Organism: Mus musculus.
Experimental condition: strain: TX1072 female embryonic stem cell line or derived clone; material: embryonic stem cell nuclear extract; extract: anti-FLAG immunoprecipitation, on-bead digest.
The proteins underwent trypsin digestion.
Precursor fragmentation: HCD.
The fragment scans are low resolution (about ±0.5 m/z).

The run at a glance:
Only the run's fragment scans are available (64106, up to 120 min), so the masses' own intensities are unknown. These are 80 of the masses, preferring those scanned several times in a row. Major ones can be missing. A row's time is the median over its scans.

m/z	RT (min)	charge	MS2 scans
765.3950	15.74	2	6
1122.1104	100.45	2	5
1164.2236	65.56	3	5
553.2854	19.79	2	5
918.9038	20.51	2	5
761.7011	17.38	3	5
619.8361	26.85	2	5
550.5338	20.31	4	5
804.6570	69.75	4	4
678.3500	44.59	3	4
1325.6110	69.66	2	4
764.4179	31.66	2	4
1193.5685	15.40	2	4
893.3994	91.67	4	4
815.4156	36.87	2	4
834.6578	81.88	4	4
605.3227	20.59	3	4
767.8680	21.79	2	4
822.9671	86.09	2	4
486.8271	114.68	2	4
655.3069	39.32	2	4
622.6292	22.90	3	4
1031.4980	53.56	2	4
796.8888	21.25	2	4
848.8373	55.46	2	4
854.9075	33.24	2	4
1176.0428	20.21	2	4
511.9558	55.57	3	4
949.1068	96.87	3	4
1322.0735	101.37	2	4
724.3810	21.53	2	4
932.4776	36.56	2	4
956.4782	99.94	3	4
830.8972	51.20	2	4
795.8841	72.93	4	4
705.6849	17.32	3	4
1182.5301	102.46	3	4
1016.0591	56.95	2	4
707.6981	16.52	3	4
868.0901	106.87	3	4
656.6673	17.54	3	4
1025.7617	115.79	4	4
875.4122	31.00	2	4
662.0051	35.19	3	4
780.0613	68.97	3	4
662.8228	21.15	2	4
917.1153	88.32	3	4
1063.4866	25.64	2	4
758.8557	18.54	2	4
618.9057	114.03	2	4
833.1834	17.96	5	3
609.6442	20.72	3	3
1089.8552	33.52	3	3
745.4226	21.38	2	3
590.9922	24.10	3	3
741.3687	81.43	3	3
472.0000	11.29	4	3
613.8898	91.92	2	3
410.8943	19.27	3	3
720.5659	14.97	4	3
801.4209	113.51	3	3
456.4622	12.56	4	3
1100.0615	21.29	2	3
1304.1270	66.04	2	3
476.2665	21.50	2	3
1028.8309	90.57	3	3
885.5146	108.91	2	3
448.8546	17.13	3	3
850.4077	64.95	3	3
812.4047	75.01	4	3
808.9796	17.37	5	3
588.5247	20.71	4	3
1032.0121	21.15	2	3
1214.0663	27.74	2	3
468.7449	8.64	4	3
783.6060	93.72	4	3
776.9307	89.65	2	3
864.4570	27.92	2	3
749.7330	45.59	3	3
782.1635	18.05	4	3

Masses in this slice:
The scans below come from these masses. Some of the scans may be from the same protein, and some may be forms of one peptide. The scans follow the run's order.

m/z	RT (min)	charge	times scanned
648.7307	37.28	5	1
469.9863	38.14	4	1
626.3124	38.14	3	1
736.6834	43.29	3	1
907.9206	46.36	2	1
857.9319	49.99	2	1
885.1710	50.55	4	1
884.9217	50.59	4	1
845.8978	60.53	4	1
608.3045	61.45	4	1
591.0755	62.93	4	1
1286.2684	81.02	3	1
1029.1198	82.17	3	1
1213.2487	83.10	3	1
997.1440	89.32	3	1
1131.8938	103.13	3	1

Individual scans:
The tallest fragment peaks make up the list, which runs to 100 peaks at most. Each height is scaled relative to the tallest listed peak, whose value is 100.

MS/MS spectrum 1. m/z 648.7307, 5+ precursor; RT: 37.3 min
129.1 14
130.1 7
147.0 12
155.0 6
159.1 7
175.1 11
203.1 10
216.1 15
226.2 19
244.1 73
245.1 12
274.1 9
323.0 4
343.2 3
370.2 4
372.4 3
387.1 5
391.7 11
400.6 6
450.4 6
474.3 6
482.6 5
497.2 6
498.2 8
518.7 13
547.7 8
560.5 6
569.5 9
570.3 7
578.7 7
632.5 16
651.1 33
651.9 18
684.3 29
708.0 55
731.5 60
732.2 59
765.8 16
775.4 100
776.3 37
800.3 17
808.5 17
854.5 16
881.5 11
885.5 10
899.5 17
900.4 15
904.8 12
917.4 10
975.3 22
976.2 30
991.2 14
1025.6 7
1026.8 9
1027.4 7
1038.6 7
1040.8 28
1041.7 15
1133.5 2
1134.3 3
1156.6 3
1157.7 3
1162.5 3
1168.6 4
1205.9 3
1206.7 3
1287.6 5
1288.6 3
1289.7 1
Proposed peptides:
1. SQNGSLGSSVMAAVGPPRSEGPHHITSTPGVPK (confidence 0.99)
Source protein: Signal-induced proliferation-associated 1-like protein 1 (Sipa1l1, Q8C0T5)
Explained peaks: {"129.1": "y(1)-H2O+", "147.0": "y(1)+", "216.1": "b(2)+", "226.2": "y(2)-H2O+", "244.1": "y(2)+", "343.2": "y(3)+", "370.2": "b(4)-NH3+", "387.1": "b(4)+", "450.4": "y(9)++", "474.3": "b(5)+", "497.2": "y(5)+", "518.7": "y(10)++", "651.1": "y(19)+++", "684.3": "y(20)+++", "708.0": "y(21)+++", "731.5": "b(8)+ or y(22)+++", "775.4": "y(23)+++", "800.3": "b(9)-H2O+", "808.5": "y(24)+++", "881.5": "y(9)-H2O+ or b(27)+++", "885.5": "y(27)+++", "899.5": "y(9)+", "917.4": "b(10)+", "976.2": "y(19)++", "1156.6": "y(11)-NH3+", "1157.7": "y(11)-NH3+ isotope"}

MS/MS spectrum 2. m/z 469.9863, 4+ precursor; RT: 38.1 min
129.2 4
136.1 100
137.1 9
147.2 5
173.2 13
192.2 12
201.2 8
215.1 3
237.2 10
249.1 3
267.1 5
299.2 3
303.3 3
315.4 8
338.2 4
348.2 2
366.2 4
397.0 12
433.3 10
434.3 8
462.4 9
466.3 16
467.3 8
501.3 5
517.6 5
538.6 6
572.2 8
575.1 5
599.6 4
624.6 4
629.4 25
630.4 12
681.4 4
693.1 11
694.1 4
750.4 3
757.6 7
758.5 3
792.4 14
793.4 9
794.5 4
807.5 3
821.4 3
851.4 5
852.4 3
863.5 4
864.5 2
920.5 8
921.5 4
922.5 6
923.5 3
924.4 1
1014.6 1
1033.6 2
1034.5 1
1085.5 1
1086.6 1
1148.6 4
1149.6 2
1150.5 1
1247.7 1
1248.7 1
Proposed peptides:
1. YTVEHVDLGAYYYRK (confidence 0.99)
Source protein: Signal-induced proliferation-associated 1-like protein 1 (Sipa1l1, Q8C0T5)
Explained peaks: {"129.2": "y(1)-H2O+", "136.1": "imm Y", "147.2": "y(1)+", "237.2": "a(2)+", "303.3": "y(2)+", "315.4": "y(4)++", "397.0": "y(5)++", "462.4": "y(11)+++", "466.3": "y(3)+", "517.6": "y(8)++", "575.1": "y(9)++", "624.6": "y(10)++", "629.4": "y(4)+", "693.1": "y(11)++", "757.6": "y(12)++", "792.4": "y(5)+", "793.4": "y(5)+ isotope", "863.5": "y(6)+", "864.5": "y(6)+ isotope", "920.5": "y(7)+", "921.5": "y(7)+ isotope", "1014.6": "b(9)+", "1033.6": "y(8)+", "1034.5": "y(8)+ isotope", "1085.5": "b(10)+", "1086.6": "b(10)+ isotope", "1148.6": "y(9)+", "1149.6": "y(9)+ isotope", "1247.7": "y(10)+", "1248.7": "b(11)+"}

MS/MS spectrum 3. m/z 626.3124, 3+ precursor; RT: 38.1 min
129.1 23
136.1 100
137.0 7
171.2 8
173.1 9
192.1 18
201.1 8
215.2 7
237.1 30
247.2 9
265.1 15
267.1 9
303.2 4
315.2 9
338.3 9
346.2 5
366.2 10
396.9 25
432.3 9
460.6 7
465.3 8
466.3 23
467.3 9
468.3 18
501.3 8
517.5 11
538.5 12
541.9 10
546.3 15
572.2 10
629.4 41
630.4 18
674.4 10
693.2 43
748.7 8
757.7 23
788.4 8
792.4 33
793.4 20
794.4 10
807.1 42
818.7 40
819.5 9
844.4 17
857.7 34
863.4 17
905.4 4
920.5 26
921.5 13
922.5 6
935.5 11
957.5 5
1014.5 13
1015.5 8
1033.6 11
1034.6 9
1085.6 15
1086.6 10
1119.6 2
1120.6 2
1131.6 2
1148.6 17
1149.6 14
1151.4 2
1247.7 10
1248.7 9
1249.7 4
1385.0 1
The same neutral mass as scan 2, at another charge and at about the same time. The peaks in common include that scan's y(6)+, y(7)+, y(8)+, y(8)++, y(9)+, y(10)+, y(11)++ and y(12)++.
Proposed peptides:
1. YTVEHVDLGAYYYRK (confidence 0.99)
Source protein: Signal-induced proliferation-associated 1-like protein 1 (Sipa1l1, Q8C0T5)
Explained peaks: {"129.1": "y(1)-H2O+", "136.1": "imm Y", "237.1": "a(2)+", "247.2": "b(2)-H2O+ or b(4)++", "265.1": "b(2)+", "303.2": "y(2)+", "315.2": "y(4)++", "346.2": "b(3)-H2O+", "396.9": "y(5)++", "432.3": "y(6)++", "460.6": "y(7)++", "465.3": "a(4)+", "466.3": "y(3)+", "467.3": "y(3)+ isotope", "517.5": "y(8)++", "538.5": "y(13)+++", "629.4": "y(4)+", "693.2": "y(11)++", "757.7": "y(12)++", "792.4": "y(5)+", "793.4": "y(5)+ isotope", "807.1": "y(13)++", "844.4": "b(7)+", "857.7": "y(14)++", "863.4": "y(6)+", "920.5": "y(7)+", "921.5": "y(7)+ isotope", "957.5": "b(8)+", "1014.5": "b(9)+", "1015.5": "b(9)+ isotope", "1033.6": "y(8)+", "1034.6": "y(8)+ isotope", "1085.6": "b(10)+", "1086.6": "b(10)+ isotope", "1131.6": "y(9)-NH3+", "1148.6": "y(9)+", "1149.6": "y(9)+ isotope", "1247.7": "y(10)+"}

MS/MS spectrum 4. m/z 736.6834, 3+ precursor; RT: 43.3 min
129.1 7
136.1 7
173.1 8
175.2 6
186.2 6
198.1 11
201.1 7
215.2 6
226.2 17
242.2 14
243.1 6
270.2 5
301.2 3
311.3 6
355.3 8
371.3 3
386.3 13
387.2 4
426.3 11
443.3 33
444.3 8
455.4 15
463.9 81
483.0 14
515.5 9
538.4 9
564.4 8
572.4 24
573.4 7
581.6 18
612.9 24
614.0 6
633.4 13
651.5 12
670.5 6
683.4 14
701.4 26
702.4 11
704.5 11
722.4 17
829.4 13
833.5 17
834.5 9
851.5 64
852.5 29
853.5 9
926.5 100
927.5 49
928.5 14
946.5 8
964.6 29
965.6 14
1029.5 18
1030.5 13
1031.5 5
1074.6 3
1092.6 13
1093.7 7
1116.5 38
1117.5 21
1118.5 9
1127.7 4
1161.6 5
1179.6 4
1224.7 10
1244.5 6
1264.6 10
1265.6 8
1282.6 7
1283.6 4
Proposed peptides:
1. ELAHSLAELQSCPQEEGPGGR (confidence 0.99)
Source protein: Smoothelin (Smtn, Q921U8)
Explained peaks: {"175.2": "y(1)+", "226.2": "b(4)++ or b(2)-NH3+", "386.3": "y(4)+", "387.2": "y(4)+ isotope", "426.3": "b(8)++", "443.3": "y(5)+", "444.3": "y(5)+ isotope", "463.9": "y(9)++", "483.0": "b(9)++", "515.5": "y(10)++", "572.4": "y(6)+", "573.4": "y(6)+ isotope", "651.5": "b(6)+", "670.5": "y(13)-H2O++", "683.4": "y(7)-H2O+", "701.4": "y(7)+", "702.4": "y(7)+ isotope", "704.5": "b(7)-H2O+", "722.4": "b(7)+", "829.4": "y(8)+", "833.5": "b(8)-H2O+", "834.5": "b(8)-H2O+ isotope", "851.5": "b(8)+", "852.5": "b(8)+ isotope", "926.5": "y(9)+", "927.5": "y(9)+ isotope", "946.5": "b(9)-H2O+", "964.6": "b(9)+", "965.6": "b(9)+ isotope", "1029.5": "y(10)+", "1030.5": "y(10)+ isotope", "1074.6": "b(10)-H2O+", "1092.6": "b(10)+", "1093.7": "b(10)+ isotope", "1116.5": "y(11)+", "1117.5": "y(11)+ isotope", "1161.6": "b(11)-H2O+", "1179.6": "b(11)+", "1244.5": "y(12)+", "1264.6": "b(12)-H2O+", "1265.6": "b(12)-H2O+ isotope", "1282.6": "b(12)+", "1283.6": "b(12)+ isotope"}

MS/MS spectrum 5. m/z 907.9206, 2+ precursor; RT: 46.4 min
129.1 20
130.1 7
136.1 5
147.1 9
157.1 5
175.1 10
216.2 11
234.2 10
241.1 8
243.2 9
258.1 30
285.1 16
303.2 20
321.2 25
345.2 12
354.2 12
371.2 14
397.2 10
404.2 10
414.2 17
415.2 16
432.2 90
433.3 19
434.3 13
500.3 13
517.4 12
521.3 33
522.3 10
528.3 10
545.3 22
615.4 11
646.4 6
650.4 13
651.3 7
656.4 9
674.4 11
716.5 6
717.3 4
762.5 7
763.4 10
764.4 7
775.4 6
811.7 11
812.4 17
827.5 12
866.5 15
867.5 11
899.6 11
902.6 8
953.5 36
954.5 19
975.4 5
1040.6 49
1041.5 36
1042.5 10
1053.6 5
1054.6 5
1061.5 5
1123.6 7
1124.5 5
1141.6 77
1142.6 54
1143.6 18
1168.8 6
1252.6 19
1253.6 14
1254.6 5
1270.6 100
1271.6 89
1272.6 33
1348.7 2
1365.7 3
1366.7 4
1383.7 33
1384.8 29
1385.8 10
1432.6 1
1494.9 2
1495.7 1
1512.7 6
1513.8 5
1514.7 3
Proposed peptides:
1. SSQEIETSSCLESLSSK (confidence 0.99)
Source protein: Signal-induced proliferation-associated 1-like protein 1 (Sipa1l1, Q8C0T5)
Explained peaks: {"129.1": "y(1)-H2O+", "147.1": "y(1)+ or a(2)+", "157.1": "b(2)-H2O+", "175.1": "b(2)+", "216.2": "y(2)-H2O+", "234.2": "y(2)+", "285.1": "b(3)-H2O+", "303.2": "b(3)+", "321.2": "y(3)+", "404.2": "a(4)+", "414.2": "b(4)-H2O+", "432.2": "b(4)+", "433.3": "b(4)+ isotope", "434.3": "y(4)+", "517.4": "a(5)+", "521.3": "y(5)+", "522.3": "y(5)+ isotope", "528.3": "b(5)-NH3+", "545.3": "b(5)+", "646.4": "a(6)+", "650.4": "y(6)+", "651.3": "y(6)+ isotope", "656.4": "b(6)-H2O+", "674.4": "b(6)+", "763.4": "y(7)+", "775.4": "b(7)+", "866.5": "y(8)+", "867.5": "y(8)+ isotope", "953.5": "y(9)+", "954.5": "y(9)+ isotope", "1040.6": "y(10)+", "1041.5": "y(10)+ isotope", "1123.6": "y(11)-H2O+", "1141.6": "y(11)+", "1142.6": "y(11)+ isotope", "1252.6": "y(12)-H2O+", "1270.6": "y(12)+", "1271.6": "y(12)+ isotope", "1365.7": "y(13)-H2O+", "1366.7": "y(13)-NH3+", "1383.7": "y(13)+", "1384.8": "y(13)+ isotope", "1512.7": "y(14)+", "1513.8": "y(14)+ isotope"}

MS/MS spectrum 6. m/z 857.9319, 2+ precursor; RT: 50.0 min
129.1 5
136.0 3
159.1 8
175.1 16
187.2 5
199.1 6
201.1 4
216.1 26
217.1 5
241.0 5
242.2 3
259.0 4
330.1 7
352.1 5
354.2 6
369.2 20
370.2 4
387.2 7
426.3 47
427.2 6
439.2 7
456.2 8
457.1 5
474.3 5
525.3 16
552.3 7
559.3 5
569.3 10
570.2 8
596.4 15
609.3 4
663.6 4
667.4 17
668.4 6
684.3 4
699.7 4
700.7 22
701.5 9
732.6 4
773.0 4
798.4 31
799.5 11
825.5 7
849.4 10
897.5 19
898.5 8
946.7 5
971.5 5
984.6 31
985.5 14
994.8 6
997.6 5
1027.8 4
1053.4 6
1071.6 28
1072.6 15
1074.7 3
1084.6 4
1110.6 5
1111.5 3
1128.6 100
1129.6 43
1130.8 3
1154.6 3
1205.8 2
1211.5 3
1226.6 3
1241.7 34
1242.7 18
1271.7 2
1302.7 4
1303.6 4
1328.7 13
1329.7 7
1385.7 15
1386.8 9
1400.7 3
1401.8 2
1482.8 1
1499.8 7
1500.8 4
Relative to scan 1, the neutral mass is about 1524.77 Da lighter. The peaks in common include scan 1's b(2)+, b(4)+ and b(5)+.
Proposed peptides:
1. SQNGSLGSSVMAAVGPPR (confidence 0.99)
Source protein: Signal-induced proliferation-associated 1-like protein 1 (Sipa1l1, Q8C0T5)
Explained peaks: {"175.1": "y(1)+", "199.1": "b(2)-NH3+", "216.1": "b(2)+", "330.1": "b(3)+", "369.2": "y(3)+", "387.2": "b(4)+", "426.3": "y(4)+", "427.2": "y(4)+ isotope", "456.2": "b(5)-H2O+", "474.3": "b(5)+", "525.3": "y(5)+", "559.3": "a(6)+", "569.3": "b(6)-H2O+", "596.4": "y(6)+", "667.4": "y(7)+", "668.4": "y(7)+ isotope", "798.4": "y(8)+", "799.5": "y(8)+ isotope", "897.5": "y(9)+", "898.5": "y(9)+ isotope", "984.6": "y(10)+", "985.5": "y(10)+ isotope", "1071.6": "y(11)+", "1072.6": "y(11)+ isotope", "1110.6": "y(12)-H2O+", "1128.6": "y(12)+", "1129.6": "y(12)+ isotope", "1241.7": "y(13)+", "1242.7": "y(13)+ isotope", "1271.7": "b(14)-H2O+", "1328.7": "y(14)+", "1385.7": "y(15)+", "1386.8": "y(15)+ isotope", "1482.8": "y(16)-NH3+", "1499.8": "y(16)+", "1500.8": "y(16)+ isotope"}

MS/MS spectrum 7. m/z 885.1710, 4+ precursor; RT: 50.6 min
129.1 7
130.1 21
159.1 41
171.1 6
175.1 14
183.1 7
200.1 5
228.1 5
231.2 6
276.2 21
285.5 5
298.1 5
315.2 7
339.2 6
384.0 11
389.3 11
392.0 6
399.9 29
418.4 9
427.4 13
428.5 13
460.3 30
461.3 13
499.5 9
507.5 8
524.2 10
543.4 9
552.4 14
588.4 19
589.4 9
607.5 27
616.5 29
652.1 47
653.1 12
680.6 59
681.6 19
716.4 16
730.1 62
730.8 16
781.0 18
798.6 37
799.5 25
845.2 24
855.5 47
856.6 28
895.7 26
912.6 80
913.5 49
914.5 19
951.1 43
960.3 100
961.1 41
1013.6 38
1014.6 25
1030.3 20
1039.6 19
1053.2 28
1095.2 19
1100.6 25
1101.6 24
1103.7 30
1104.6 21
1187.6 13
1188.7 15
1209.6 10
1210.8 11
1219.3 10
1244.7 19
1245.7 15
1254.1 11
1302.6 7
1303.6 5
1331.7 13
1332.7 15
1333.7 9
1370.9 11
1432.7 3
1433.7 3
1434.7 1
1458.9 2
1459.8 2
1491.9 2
Proposed peptides:
1. RTEHN[Deamidated]QSYSQAGVTETEWTSGSSTGGPLQALTR (confidence 0.40)
2. RTEHNQ[Deamidated]SYSQAGVTETEWTSGSSTGGPLQALTR (confidence 0.30)
3. RTEHNQSYSQ[Deamidated]AGVTETEWTSGSSTGGPLQALTR (confidence 0.15)
4. RTEHNQSYSQAGVTETEWTSGSSTGGPLQALTR via the M+1 peak (confidence 0.10)
Source protein: Lamina-associated polypeptide 2, isoforms beta/delta/epsilon/gamma (Tmpo, Q61029)
Explained peaks for the first candidate: {"129.1": "a(1)+", "159.1": "imm W", "175.1": "y(1)+", "276.2": "y(2)+", "389.3": "y(3)+", "399.9": "y(7)++", "428.5": "y(8)++", "460.3": "y(4)+", "507.5": "y(10)++", "524.2": "b(4)+", "588.4": "y(5)+", "589.4": "y(5)+ isotope", "680.6": "b(12)++", "781.0": "b(14)++", "798.6": "y(7)+", "799.5": "y(7)+ isotope", "855.5": "y(8)+", "856.6": "y(8)+ isotope", "912.6": "y(9)+", "913.5": "y(9)+ isotope", "960.3": "b(17)++", "1013.6": "y(10)+", "1014.6": "y(10)+ isotope", "1095.2": "b(19)-H2O++", "1100.6": "y(11)+", "1187.6": "y(12)+", "1210.8": "b(22)-H2O++", "1244.7": "y(13)+", "1245.7": "y(13)+ isotope", "1254.1": "b(23)-H2O++", "1303.6": "b(11)+", "1331.7": "y(14)+", "1370.9": "b(26)++", "1432.7": "y(15)+", "1459.8": "b(13)+"}

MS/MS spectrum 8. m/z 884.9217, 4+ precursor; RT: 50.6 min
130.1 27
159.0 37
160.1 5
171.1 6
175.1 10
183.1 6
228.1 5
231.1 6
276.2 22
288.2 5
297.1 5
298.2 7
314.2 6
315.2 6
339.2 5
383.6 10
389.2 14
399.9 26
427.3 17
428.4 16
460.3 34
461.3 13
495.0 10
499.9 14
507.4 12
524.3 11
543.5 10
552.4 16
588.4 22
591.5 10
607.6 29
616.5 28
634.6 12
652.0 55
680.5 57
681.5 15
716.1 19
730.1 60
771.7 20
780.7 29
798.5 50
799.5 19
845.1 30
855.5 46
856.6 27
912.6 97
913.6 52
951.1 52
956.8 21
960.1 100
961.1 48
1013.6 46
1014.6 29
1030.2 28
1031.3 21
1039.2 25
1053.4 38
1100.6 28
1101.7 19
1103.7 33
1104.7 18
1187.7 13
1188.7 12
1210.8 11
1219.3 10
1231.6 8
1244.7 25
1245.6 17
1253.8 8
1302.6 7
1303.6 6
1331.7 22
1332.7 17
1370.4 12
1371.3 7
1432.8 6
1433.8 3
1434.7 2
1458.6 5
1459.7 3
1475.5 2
Proposed peptides:
1. RTEHNQSYSQAGVTETEWTSGSSTGGPLQALTR (confidence 0.99)
Source protein: Lamina-associated polypeptide 2, isoforms beta/delta/epsilon/gamma (Tmpo, Q61029)
Explained peaks: {"159.0": "imm W", "175.1": "y(1)+", "231.1": "y(4)++", "276.2": "y(2)+", "383.6": "b(6)++", "389.2": "y(3)+", "399.9": "y(7)++", "427.3": "b(7)++", "460.3": "y(4)+", "461.3": "y(4)+ isotope", "507.4": "y(10)++", "524.3": "b(4)+", "552.4": "b(9)++", "588.4": "y(5)+", "616.5": "b(10)++", "652.0": "b(11)++", "680.5": "b(12)++", "730.1": "b(13)++", "780.7": "b(14)++", "798.5": "y(7)+", "799.5": "y(7)+ isotope", "845.1": "b(15)++", "855.5": "y(8)+", "856.6": "y(8)+ isotope", "912.6": "y(9)+", "913.6": "y(9)+ isotope", "951.1": "b(17)-H2O++", "960.1": "b(17)++", "1013.6": "y(10)+", "1014.6": "y(10)+ isotope", "1053.4": "b(18)++", "1100.6": "y(11)+", "1101.7": "y(11)+ isotope", "1103.7": "b(19)++", "1187.7": "y(12)+", "1219.3": "b(22)++", "1231.6": "b(10)+", "1244.7": "y(13)+", "1245.6": "y(13)+ isotope", "1253.8": "b(23)-H2O++", "1302.6": "b(11)+", "1303.6": "b(11)+ isotope", "1331.7": "y(14)+", "1332.7": "y(14)+ isotope", "1370.4": "b(26)++", "1432.8": "y(15)+", "1433.8": "y(15)+ isotope", "1458.6": "b(13)+", "1459.7": "b(13)+ isotope", "1475.5": "b(28)++"}

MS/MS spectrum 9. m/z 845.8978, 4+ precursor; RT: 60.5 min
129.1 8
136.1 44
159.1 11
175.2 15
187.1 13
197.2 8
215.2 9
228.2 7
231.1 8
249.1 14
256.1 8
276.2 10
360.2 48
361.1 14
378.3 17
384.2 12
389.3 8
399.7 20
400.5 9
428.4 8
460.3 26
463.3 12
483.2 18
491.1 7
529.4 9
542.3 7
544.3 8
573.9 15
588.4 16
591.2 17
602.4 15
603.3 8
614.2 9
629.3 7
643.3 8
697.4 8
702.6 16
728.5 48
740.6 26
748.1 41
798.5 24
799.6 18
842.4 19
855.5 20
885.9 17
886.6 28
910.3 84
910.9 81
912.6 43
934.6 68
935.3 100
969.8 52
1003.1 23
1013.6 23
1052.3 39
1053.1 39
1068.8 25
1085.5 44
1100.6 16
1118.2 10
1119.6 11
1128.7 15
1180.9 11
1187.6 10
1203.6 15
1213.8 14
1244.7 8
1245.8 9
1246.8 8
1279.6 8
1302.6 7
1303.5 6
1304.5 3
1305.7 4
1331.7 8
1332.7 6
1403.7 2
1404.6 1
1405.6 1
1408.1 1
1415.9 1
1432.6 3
Compared with scan 8, the neutral mass is about 156.10 Da lighter. Recurring here: scan 8's y(8)+, y(9)+, y(10)+, y(11)+, y(12)+, y(13)+, y(14)+ and y(15)+. Moved by the same mass, divided by the ion's charge: scan 8's b(11)++ to 573.9 (b(10)++ here), b(12)++ to 602.4 (b(11)++ here), b(13)+ to 1302.6 (b(12)+ here), b(14)++ to 702.6 (b(13)++ here).
Proposed peptides:
1. TEHNQSYSQAGVTETEWTSGSSTGGPLQALTR (confidence 0.99)
Source protein: Lamina-associated polypeptide 2, isoforms beta/delta/epsilon/gamma (Tmpo, Q61029)
Explained peaks: {"136.1": "imm Y", "159.1": "imm W", "175.2": "y(1)+", "231.1": "b(2)+", "276.2": "y(2)+", "389.3": "y(3)+", "399.7": "y(7)++", "428.4": "y(8)++", "460.3": "y(4)+", "573.9": "b(10)++", "588.4": "y(5)+", "602.4": "b(11)++", "697.4": "b(6)+", "702.6": "b(13)++", "798.5": "y(7)+", "842.4": "b(7)-H2O+", "855.5": "y(8)+", "912.6": "y(9)+", "1013.6": "y(10)+", "1068.8": "b(19)++", "1100.6": "y(11)+", "1118.2": "y(22)++", "1187.6": "y(12)+", "1203.6": "b(11)+", "1244.7": "y(13)+", "1302.6": "b(12)+", "1303.5": "b(12)+ isotope", "1331.7": "y(14)+", "1332.7": "y(14)+ isotope", "1403.7": "b(13)+", "1404.6": "b(13)+ isotope", "1432.6": "y(15)+"}

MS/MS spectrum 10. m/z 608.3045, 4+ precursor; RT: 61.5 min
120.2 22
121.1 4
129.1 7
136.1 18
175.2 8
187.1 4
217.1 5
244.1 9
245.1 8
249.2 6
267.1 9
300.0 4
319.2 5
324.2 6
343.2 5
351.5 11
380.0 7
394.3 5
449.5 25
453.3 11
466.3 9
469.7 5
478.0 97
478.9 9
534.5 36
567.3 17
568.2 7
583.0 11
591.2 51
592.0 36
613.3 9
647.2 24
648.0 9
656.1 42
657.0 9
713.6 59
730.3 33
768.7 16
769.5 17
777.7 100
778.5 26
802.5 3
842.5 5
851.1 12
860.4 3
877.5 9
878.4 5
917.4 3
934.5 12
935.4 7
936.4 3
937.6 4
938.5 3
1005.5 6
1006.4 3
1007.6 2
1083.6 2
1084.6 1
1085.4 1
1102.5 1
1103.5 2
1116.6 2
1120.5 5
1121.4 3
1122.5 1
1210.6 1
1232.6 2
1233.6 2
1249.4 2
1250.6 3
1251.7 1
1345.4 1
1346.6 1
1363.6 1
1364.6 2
Proposed peptides:
1. EHWNYFGADENLGPVAVSIRR (confidence 0.99)
Source protein: Signal-induced proliferation-associated 1-like protein 1 (Sipa1l1, Q8C0T5)
Explained peaks: {"120.2": "imm F", "136.1": "imm Y", "175.2": "y(1)+", "249.2": "b(2)-H2O+", "267.1": "b(2)+", "351.5": "y(6)++", "449.5": "y(8)++", "453.3": "b(3)+", "478.0": "y(9)++", "534.5": "y(10)++", "567.3": "b(4)+", "568.2": "b(4)+ isotope", "591.2": "y(11)++", "613.3": "y(5)-NH3+", "647.2": "y(12)-H2O++", "656.1": "y(12)++", "713.6": "y(13)++", "730.3": "b(5)+", "777.7": "y(15)++", "851.1": "y(16)++", "860.4": "b(6)-NH3+", "877.5": "b(6)+", "878.4": "b(6)+ isotope", "917.4": "b(7)-NH3+", "934.5": "b(7)+", "935.4": "b(7)+ isotope", "937.6": "y(9)-NH3+", "938.5": "y(9)-NH3+ isotope", "1005.5": "b(8)+", "1006.4": "b(8)+ isotope", "1120.5": "b(9)+", "1121.4": "b(9)+ isotope", "1232.6": "b(10)-NH3+", "1233.6": "b(10)-NH3+ isotope", "1249.4": "b(10)+", "1363.6": "b(11)+"}

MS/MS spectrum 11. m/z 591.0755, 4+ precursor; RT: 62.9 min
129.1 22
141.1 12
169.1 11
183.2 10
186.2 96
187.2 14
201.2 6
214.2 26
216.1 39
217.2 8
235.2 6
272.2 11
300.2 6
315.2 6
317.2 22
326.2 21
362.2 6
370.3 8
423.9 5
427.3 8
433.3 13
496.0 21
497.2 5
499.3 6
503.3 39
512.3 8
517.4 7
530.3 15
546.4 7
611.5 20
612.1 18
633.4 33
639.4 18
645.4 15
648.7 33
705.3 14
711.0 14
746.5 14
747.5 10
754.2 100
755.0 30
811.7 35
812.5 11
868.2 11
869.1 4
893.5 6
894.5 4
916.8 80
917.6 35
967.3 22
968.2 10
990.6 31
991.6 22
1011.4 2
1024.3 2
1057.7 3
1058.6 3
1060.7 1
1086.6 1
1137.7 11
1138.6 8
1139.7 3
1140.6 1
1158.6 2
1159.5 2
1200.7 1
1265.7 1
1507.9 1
Proposed peptides:
1. NVTNTPIDPSGKFPFISLASKK (confidence 0.99)
Source protein: Signal-induced proliferation-associated 1-like protein 1 (Sipa1l1, Q8C0T5)
Explained peaks: {"129.1": "y(1)-H2O+", "186.2": "a(2)+", "214.2": "b(2)+", "315.2": "b(3)+", "317.2": "y(6)++", "362.2": "y(3)+", "433.3": "y(4)+", "496.0": "y(9)++", "503.3": "y(14)+++", "512.3": "b(5)-H2O+", "530.3": "b(5)+", "546.4": "y(5)+", "611.5": "y(17)+++", "633.4": "y(6)+", "645.4": "y(18)+++", "705.3": "y(13)++", "746.5": "y(7)+", "754.2": "y(14)++", "811.7": "y(15)++", "868.2": "y(16)++", "893.5": "y(8)+", "894.5": "y(8)+ isotope", "916.8": "y(17)++", "967.3": "y(18)++", "990.6": "y(9)+", "991.6": "y(9)+ isotope", "1137.7": "y(10)+", "1138.6": "y(10)+ isotope", "1265.7": "y(11)+"}

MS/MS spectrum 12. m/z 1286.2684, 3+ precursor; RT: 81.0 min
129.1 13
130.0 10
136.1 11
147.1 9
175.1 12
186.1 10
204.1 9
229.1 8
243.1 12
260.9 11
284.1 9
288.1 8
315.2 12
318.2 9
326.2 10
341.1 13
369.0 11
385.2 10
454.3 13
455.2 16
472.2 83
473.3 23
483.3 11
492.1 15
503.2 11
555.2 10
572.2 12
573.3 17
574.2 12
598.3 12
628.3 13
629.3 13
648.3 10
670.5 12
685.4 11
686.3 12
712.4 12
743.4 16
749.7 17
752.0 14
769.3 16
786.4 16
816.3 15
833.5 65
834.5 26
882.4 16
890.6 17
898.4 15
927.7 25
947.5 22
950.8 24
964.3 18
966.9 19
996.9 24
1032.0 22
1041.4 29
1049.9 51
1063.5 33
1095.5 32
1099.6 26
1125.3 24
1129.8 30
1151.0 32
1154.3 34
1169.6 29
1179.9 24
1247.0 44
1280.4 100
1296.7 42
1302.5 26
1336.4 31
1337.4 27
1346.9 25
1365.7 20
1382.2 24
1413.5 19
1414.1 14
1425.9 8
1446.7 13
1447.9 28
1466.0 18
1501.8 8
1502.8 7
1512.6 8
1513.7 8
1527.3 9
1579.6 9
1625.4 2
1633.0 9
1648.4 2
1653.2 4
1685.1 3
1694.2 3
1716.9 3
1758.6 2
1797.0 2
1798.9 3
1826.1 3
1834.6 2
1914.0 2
Proposed peptides: not identified

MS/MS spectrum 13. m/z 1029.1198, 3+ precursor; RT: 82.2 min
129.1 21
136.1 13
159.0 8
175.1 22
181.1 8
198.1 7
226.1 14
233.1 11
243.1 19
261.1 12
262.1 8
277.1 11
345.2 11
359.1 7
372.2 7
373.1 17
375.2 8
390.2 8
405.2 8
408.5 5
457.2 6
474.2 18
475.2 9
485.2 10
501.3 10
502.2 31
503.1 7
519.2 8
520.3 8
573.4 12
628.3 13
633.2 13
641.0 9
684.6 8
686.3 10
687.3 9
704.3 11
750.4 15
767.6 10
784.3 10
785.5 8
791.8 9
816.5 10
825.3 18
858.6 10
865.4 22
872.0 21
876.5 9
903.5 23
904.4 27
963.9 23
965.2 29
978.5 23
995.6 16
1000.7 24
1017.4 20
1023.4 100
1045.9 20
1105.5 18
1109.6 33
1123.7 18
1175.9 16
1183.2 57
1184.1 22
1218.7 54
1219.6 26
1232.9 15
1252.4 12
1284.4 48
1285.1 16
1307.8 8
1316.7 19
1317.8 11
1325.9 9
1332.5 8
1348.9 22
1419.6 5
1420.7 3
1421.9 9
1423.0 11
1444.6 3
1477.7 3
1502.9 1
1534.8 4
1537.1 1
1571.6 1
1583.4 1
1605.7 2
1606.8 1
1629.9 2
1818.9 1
Proposed peptides:
1. QNFEMAFSSAETHADCPQLLDTEDMVR (confidence 0.99)
Source protein: a variant or close relative of Smoothelin (Smtn, Q921U8)
Explained peaks: {"175.1": "y(1)+", "226.1": "b(2)-NH3+", "243.1": "b(2)+", "372.2": "b(3)-H2O+", "373.1": "b(3)-NH3+", "390.2": "b(3)+", "405.2": "y(3)+", "501.3": "b(4)-H2O+", "502.2": "b(4)-NH3+", "503.1": "b(4)-NH3+ isotope", "519.2": "b(4)+", "520.3": "y(4)+", "633.2": "b(5)-NH3+", "704.3": "b(6)-NH3+", "750.4": "y(6)+", "825.3": "b(15)-NH3++ or b(15)-H2O++", "865.4": "y(7)+", "872.0": "y(15)++", "876.5": "b(16)-H2O++", "978.5": "y(8)+", "1023.4": "p-H2O+++", "1045.9": "b(19)-NH3++ or b(19)-H2O++", "1109.6": "y(20)++", "1183.2": "y(21)++", "1218.7": "y(22)++", "1284.4": "y(23)++", "1316.7": "y(11)+", "1317.8": "y(11)+ isotope", "1348.9": "y(24)++", "1419.6": "y(12)+", "1420.7": "y(12)+ isotope", "1534.8": "y(13)+", "1605.7": "y(14)+", "1606.8": "y(14)+ isotope"}

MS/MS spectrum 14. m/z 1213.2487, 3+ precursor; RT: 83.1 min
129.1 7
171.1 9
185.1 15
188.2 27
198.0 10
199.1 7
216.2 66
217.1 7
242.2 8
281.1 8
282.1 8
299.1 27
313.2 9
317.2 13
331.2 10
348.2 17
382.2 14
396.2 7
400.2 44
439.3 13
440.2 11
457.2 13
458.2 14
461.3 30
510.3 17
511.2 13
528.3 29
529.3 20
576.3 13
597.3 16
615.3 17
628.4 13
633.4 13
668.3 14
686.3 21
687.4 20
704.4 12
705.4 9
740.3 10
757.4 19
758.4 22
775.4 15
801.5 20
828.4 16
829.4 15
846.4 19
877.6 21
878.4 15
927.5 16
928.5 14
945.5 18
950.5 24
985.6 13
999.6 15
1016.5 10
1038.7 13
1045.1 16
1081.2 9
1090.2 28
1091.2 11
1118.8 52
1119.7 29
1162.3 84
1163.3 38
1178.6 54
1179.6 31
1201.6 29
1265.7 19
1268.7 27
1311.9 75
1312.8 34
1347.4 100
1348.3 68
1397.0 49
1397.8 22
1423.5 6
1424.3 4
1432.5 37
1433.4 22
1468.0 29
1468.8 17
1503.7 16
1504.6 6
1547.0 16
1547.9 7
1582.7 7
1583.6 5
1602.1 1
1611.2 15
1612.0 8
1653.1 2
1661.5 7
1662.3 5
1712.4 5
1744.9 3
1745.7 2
Proposed peptides:
1. NTTTGASAAAVASLVSGPLSHSASFSSPMGSTEDLNSK (confidence 0.99)
Source protein: Signal-induced proliferation-associated 1-like protein 1 (Sipa1l1, Q8C0T5)
Explained peaks: {"129.1": "y(1)-H2O+", "188.2": "a(2)+", "216.2": "b(2)+", "299.1": "b(3)-H2O+", "317.2": "b(3)+", "331.2": "y(3)-NH3+", "348.2": "y(3)+", "400.2": "b(4)-H2O+", "457.2": "b(5)-H2O+", "458.2": "b(5)-NH3+", "461.3": "y(4)+", "528.3": "b(6)-H2O+", "576.3": "y(5)+", "615.3": "b(7)-H2O+", "633.4": "b(7)+", "686.3": "b(8)-H2O+", "704.4": "b(8)+", "757.4": "b(9)-H2O+", "758.4": "b(9)-NH3+", "775.4": "b(9)+", "828.4": "b(10)-H2O+", "846.4": "b(10)+", "927.5": "b(11)-H2O+", "945.5": "b(11)+", "950.5": "y(9)+", "1016.5": "b(12)+", "1090.2": "y(21)++", "1118.8": "y(22)++", "1162.3": "y(23)++", "1178.6": "y(11)+", "1179.6": "y(11)+ isotope", "1265.7": "y(12)+", "1311.9": "y(26)++", "1347.4": "y(27)++", "1397.0": "y(28)++", "1423.5": "y(29)-H2O++", "1432.5": "y(29)++", "1468.0": "y(30)++", "1503.7": "y(31)++", "1547.0": "y(32)++", "1582.7": "y(33)++", "1611.2": "y(34)++", "1661.5": "y(35)++", "1744.9": "y(17)+", "1745.7": "y(17)+ isotope"}

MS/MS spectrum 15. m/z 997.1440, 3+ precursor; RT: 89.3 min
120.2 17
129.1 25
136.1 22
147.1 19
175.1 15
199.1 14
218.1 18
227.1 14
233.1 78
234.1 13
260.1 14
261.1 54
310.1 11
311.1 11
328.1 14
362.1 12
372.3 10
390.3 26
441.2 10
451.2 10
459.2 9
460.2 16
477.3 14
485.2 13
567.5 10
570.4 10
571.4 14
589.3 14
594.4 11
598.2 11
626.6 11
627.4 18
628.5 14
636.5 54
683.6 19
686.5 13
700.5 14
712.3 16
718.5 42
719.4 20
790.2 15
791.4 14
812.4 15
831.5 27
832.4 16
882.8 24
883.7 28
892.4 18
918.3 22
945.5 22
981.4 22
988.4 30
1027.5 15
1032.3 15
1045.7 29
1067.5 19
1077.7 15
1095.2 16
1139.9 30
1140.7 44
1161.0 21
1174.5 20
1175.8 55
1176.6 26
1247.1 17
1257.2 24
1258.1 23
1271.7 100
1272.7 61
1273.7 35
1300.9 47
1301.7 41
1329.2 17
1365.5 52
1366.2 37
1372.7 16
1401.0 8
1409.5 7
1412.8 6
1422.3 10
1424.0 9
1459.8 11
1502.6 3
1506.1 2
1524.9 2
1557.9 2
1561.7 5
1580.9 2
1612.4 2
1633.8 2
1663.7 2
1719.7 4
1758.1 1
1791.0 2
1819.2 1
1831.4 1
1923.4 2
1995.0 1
Proposed peptides:
1. FLESYATDNEKMTSTPETLLEEIEAK (confidence 0.99)
Source protein: UPF3 regulator of nonsense transcripts homolog B (yeast) (Upf3b, Q3ULL6)
Explained peaks: {"120.2": "imm F", "129.1": "y(1)-H2O+", "136.1": "imm Y", "147.1": "y(1)+", "218.1": "y(2)+", "233.1": "a(2)+", "261.1": "b(2)+", "372.3": "b(3)-H2O+", "390.3": "b(3)+", "459.2": "b(4)-H2O+", "460.2": "y(4)+", "477.3": "b(4)+", "571.4": "y(5)-H2O+", "589.3": "y(5)+", "636.5": "y(11)++", "700.5": "y(6)-H2O+", "718.5": "y(6)+", "719.4": "y(6)+ isotope", "812.4": "b(7)+", "831.5": "y(7)+", "832.4": "y(7)+ isotope", "1032.3": "y(18)++", "1045.7": "y(9)+", "1174.5": "y(10)+", "1175.8": "y(21)++", "1271.7": "y(11)+", "1272.7": "y(11)+ isotope", "1300.9": "y(23)++", "1365.5": "y(24)++", "1372.7": "y(12)+", "1459.8": "y(13)+"}

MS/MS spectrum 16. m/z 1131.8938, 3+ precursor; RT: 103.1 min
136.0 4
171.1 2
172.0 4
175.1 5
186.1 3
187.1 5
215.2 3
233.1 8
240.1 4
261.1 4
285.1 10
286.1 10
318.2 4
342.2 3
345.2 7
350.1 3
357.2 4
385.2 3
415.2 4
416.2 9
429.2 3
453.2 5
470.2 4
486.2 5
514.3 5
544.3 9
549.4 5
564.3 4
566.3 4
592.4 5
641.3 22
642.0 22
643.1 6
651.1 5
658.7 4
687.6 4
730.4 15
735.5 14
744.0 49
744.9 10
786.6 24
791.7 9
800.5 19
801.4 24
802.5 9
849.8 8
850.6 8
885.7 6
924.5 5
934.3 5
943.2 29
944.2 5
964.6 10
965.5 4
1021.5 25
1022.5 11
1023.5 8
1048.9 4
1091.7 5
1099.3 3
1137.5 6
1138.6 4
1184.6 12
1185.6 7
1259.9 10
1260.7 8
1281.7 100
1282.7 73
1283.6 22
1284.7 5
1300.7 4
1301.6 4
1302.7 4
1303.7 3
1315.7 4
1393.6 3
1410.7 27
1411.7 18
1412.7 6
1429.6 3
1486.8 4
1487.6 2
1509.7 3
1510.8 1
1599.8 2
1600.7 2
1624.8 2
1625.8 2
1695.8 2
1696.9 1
Proposed peptides:
1. NGLGQLGFHVNYEGIVADVEPYGYAWQAGLR (confidence 0.99)
Source protein: Signal-induced proliferation-associated 1-like protein 1 (Sipa1l1, Q8C0T5)
Explained peaks: {"136.0": "imm Y", "172.0": "b(2)+", "175.1": "y(1)+", "285.1": "b(3)+", "342.2": "b(4)+", "345.2": "y(3)+", "416.2": "y(4)+", "453.2": "b(5)-NH3+", "470.2": "b(5)+", "544.3": "y(5)+", "566.3": "b(6)-NH3+", "641.3": "y(11)++", "730.4": "y(6)+", "744.0": "b(14)++", "791.7": "b(15)-H2O++", "800.5": "b(15)++", "801.4": "y(7)+", "802.5": "y(7)+ isotope", "924.5": "b(9)+", "943.2": "b(18)++", "964.6": "y(8)+", "965.5": "y(8)+ isotope", "1021.5": "y(9)+", "1022.5": "y(9)+ isotope", "1137.5": "b(11)+", "1138.6": "b(11)+ isotope", "1184.6": "y(10)+", "1185.6": "y(10)+ isotope", "1281.7": "y(11)+", "1282.7": "y(11)+ isotope", "1300.7": "b(12)+", "1301.6": "b(12)+ isotope", "1393.6": "y(12)-NH3+", "1410.7": "y(12)+", "1411.7": "y(12)+ isotope", "1429.6": "b(13)+", "1486.8": "b(14)+", "1487.6": "b(14)+ isotope", "1509.7": "y(13)+", "1510.8": "y(13)+ isotope", "1599.8": "b(15)+", "1600.7": "b(15)+ isotope", "1624.8": "y(14)+", "1625.8": "y(14)+ isotope", "1695.8": "y(15)+", "1696.9": "y(15)+ isotope"}

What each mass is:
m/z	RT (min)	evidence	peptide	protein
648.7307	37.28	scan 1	SQNGSLGSSVMAAVGPPRSEGPHHITSTPGVPK	Sipa1l1
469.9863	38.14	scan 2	YTVEHVDLGAYYYRK	Sipa1l1
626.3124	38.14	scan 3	YTVEHVDLGAYYYRK	Sipa1l1
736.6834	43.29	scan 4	ELAHSLAELQSCPQEEGPGGR	Smtn
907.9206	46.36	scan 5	SSQEIETSSCLESLSSK	Sipa1l1
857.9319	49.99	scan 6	SQNGSLGSSVMAAVGPPR	Sipa1l1
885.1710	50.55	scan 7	RTEHN[Deamidated]QSYSQAGVTETEWTSGSSTGGPLQALTR (modification uncertain)	Tmpo
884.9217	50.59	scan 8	RTEHNQSYSQAGVTETEWTSGSSTGGPLQALTR	Tmpo
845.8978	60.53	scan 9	TEHNQSYSQAGVTETEWTSGSSTGGPLQALTR	Tmpo
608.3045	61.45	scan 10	EHWNYFGADENLGPVAVSIRR	Sipa1l1
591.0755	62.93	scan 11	NVTNTPIDPSGKFPFISLASKK	Sipa1l1
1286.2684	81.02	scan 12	unknown	-
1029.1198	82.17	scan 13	QNFEMAFSSAETHADCPQLLDTEDMVR	a variant or close relative of Smtn
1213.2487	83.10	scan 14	NTTTGASAAAVASLVSGPLSHSASFSSPMGSTEDLNSK	Sipa1l1
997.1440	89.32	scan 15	FLESYATDNEKMTSTPETLLEEIEAK	Upf3b
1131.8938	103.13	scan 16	NGLGQLGFHVNYEGIVADVEPYGYAWQAGLR	Sipa1l1

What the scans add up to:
- Scans 1, 2, 3, 5, 6, 10, 11, 14 and 16: 8 peptides of Signal-induced proliferation-associated 1-like protein 1 (Sipa1l1, Q8C0T5). These scans cover residues 41-73, 96-112, 358-395, 480-494, 500-520, 820-841 and 959-989 of its 1782 residues.
- Scans 4 and 13: 2 peptides of Smoothelin (Smtn, Q921U8) or of its close relatives.
- Scans 7, 8 and 9: 2 peptides of Lamina-associated polypeptide 2, isoforms beta/delta/epsilon/gamma (Tmpo, Q61029). These scans cover residues 215-247 of its 452 residues.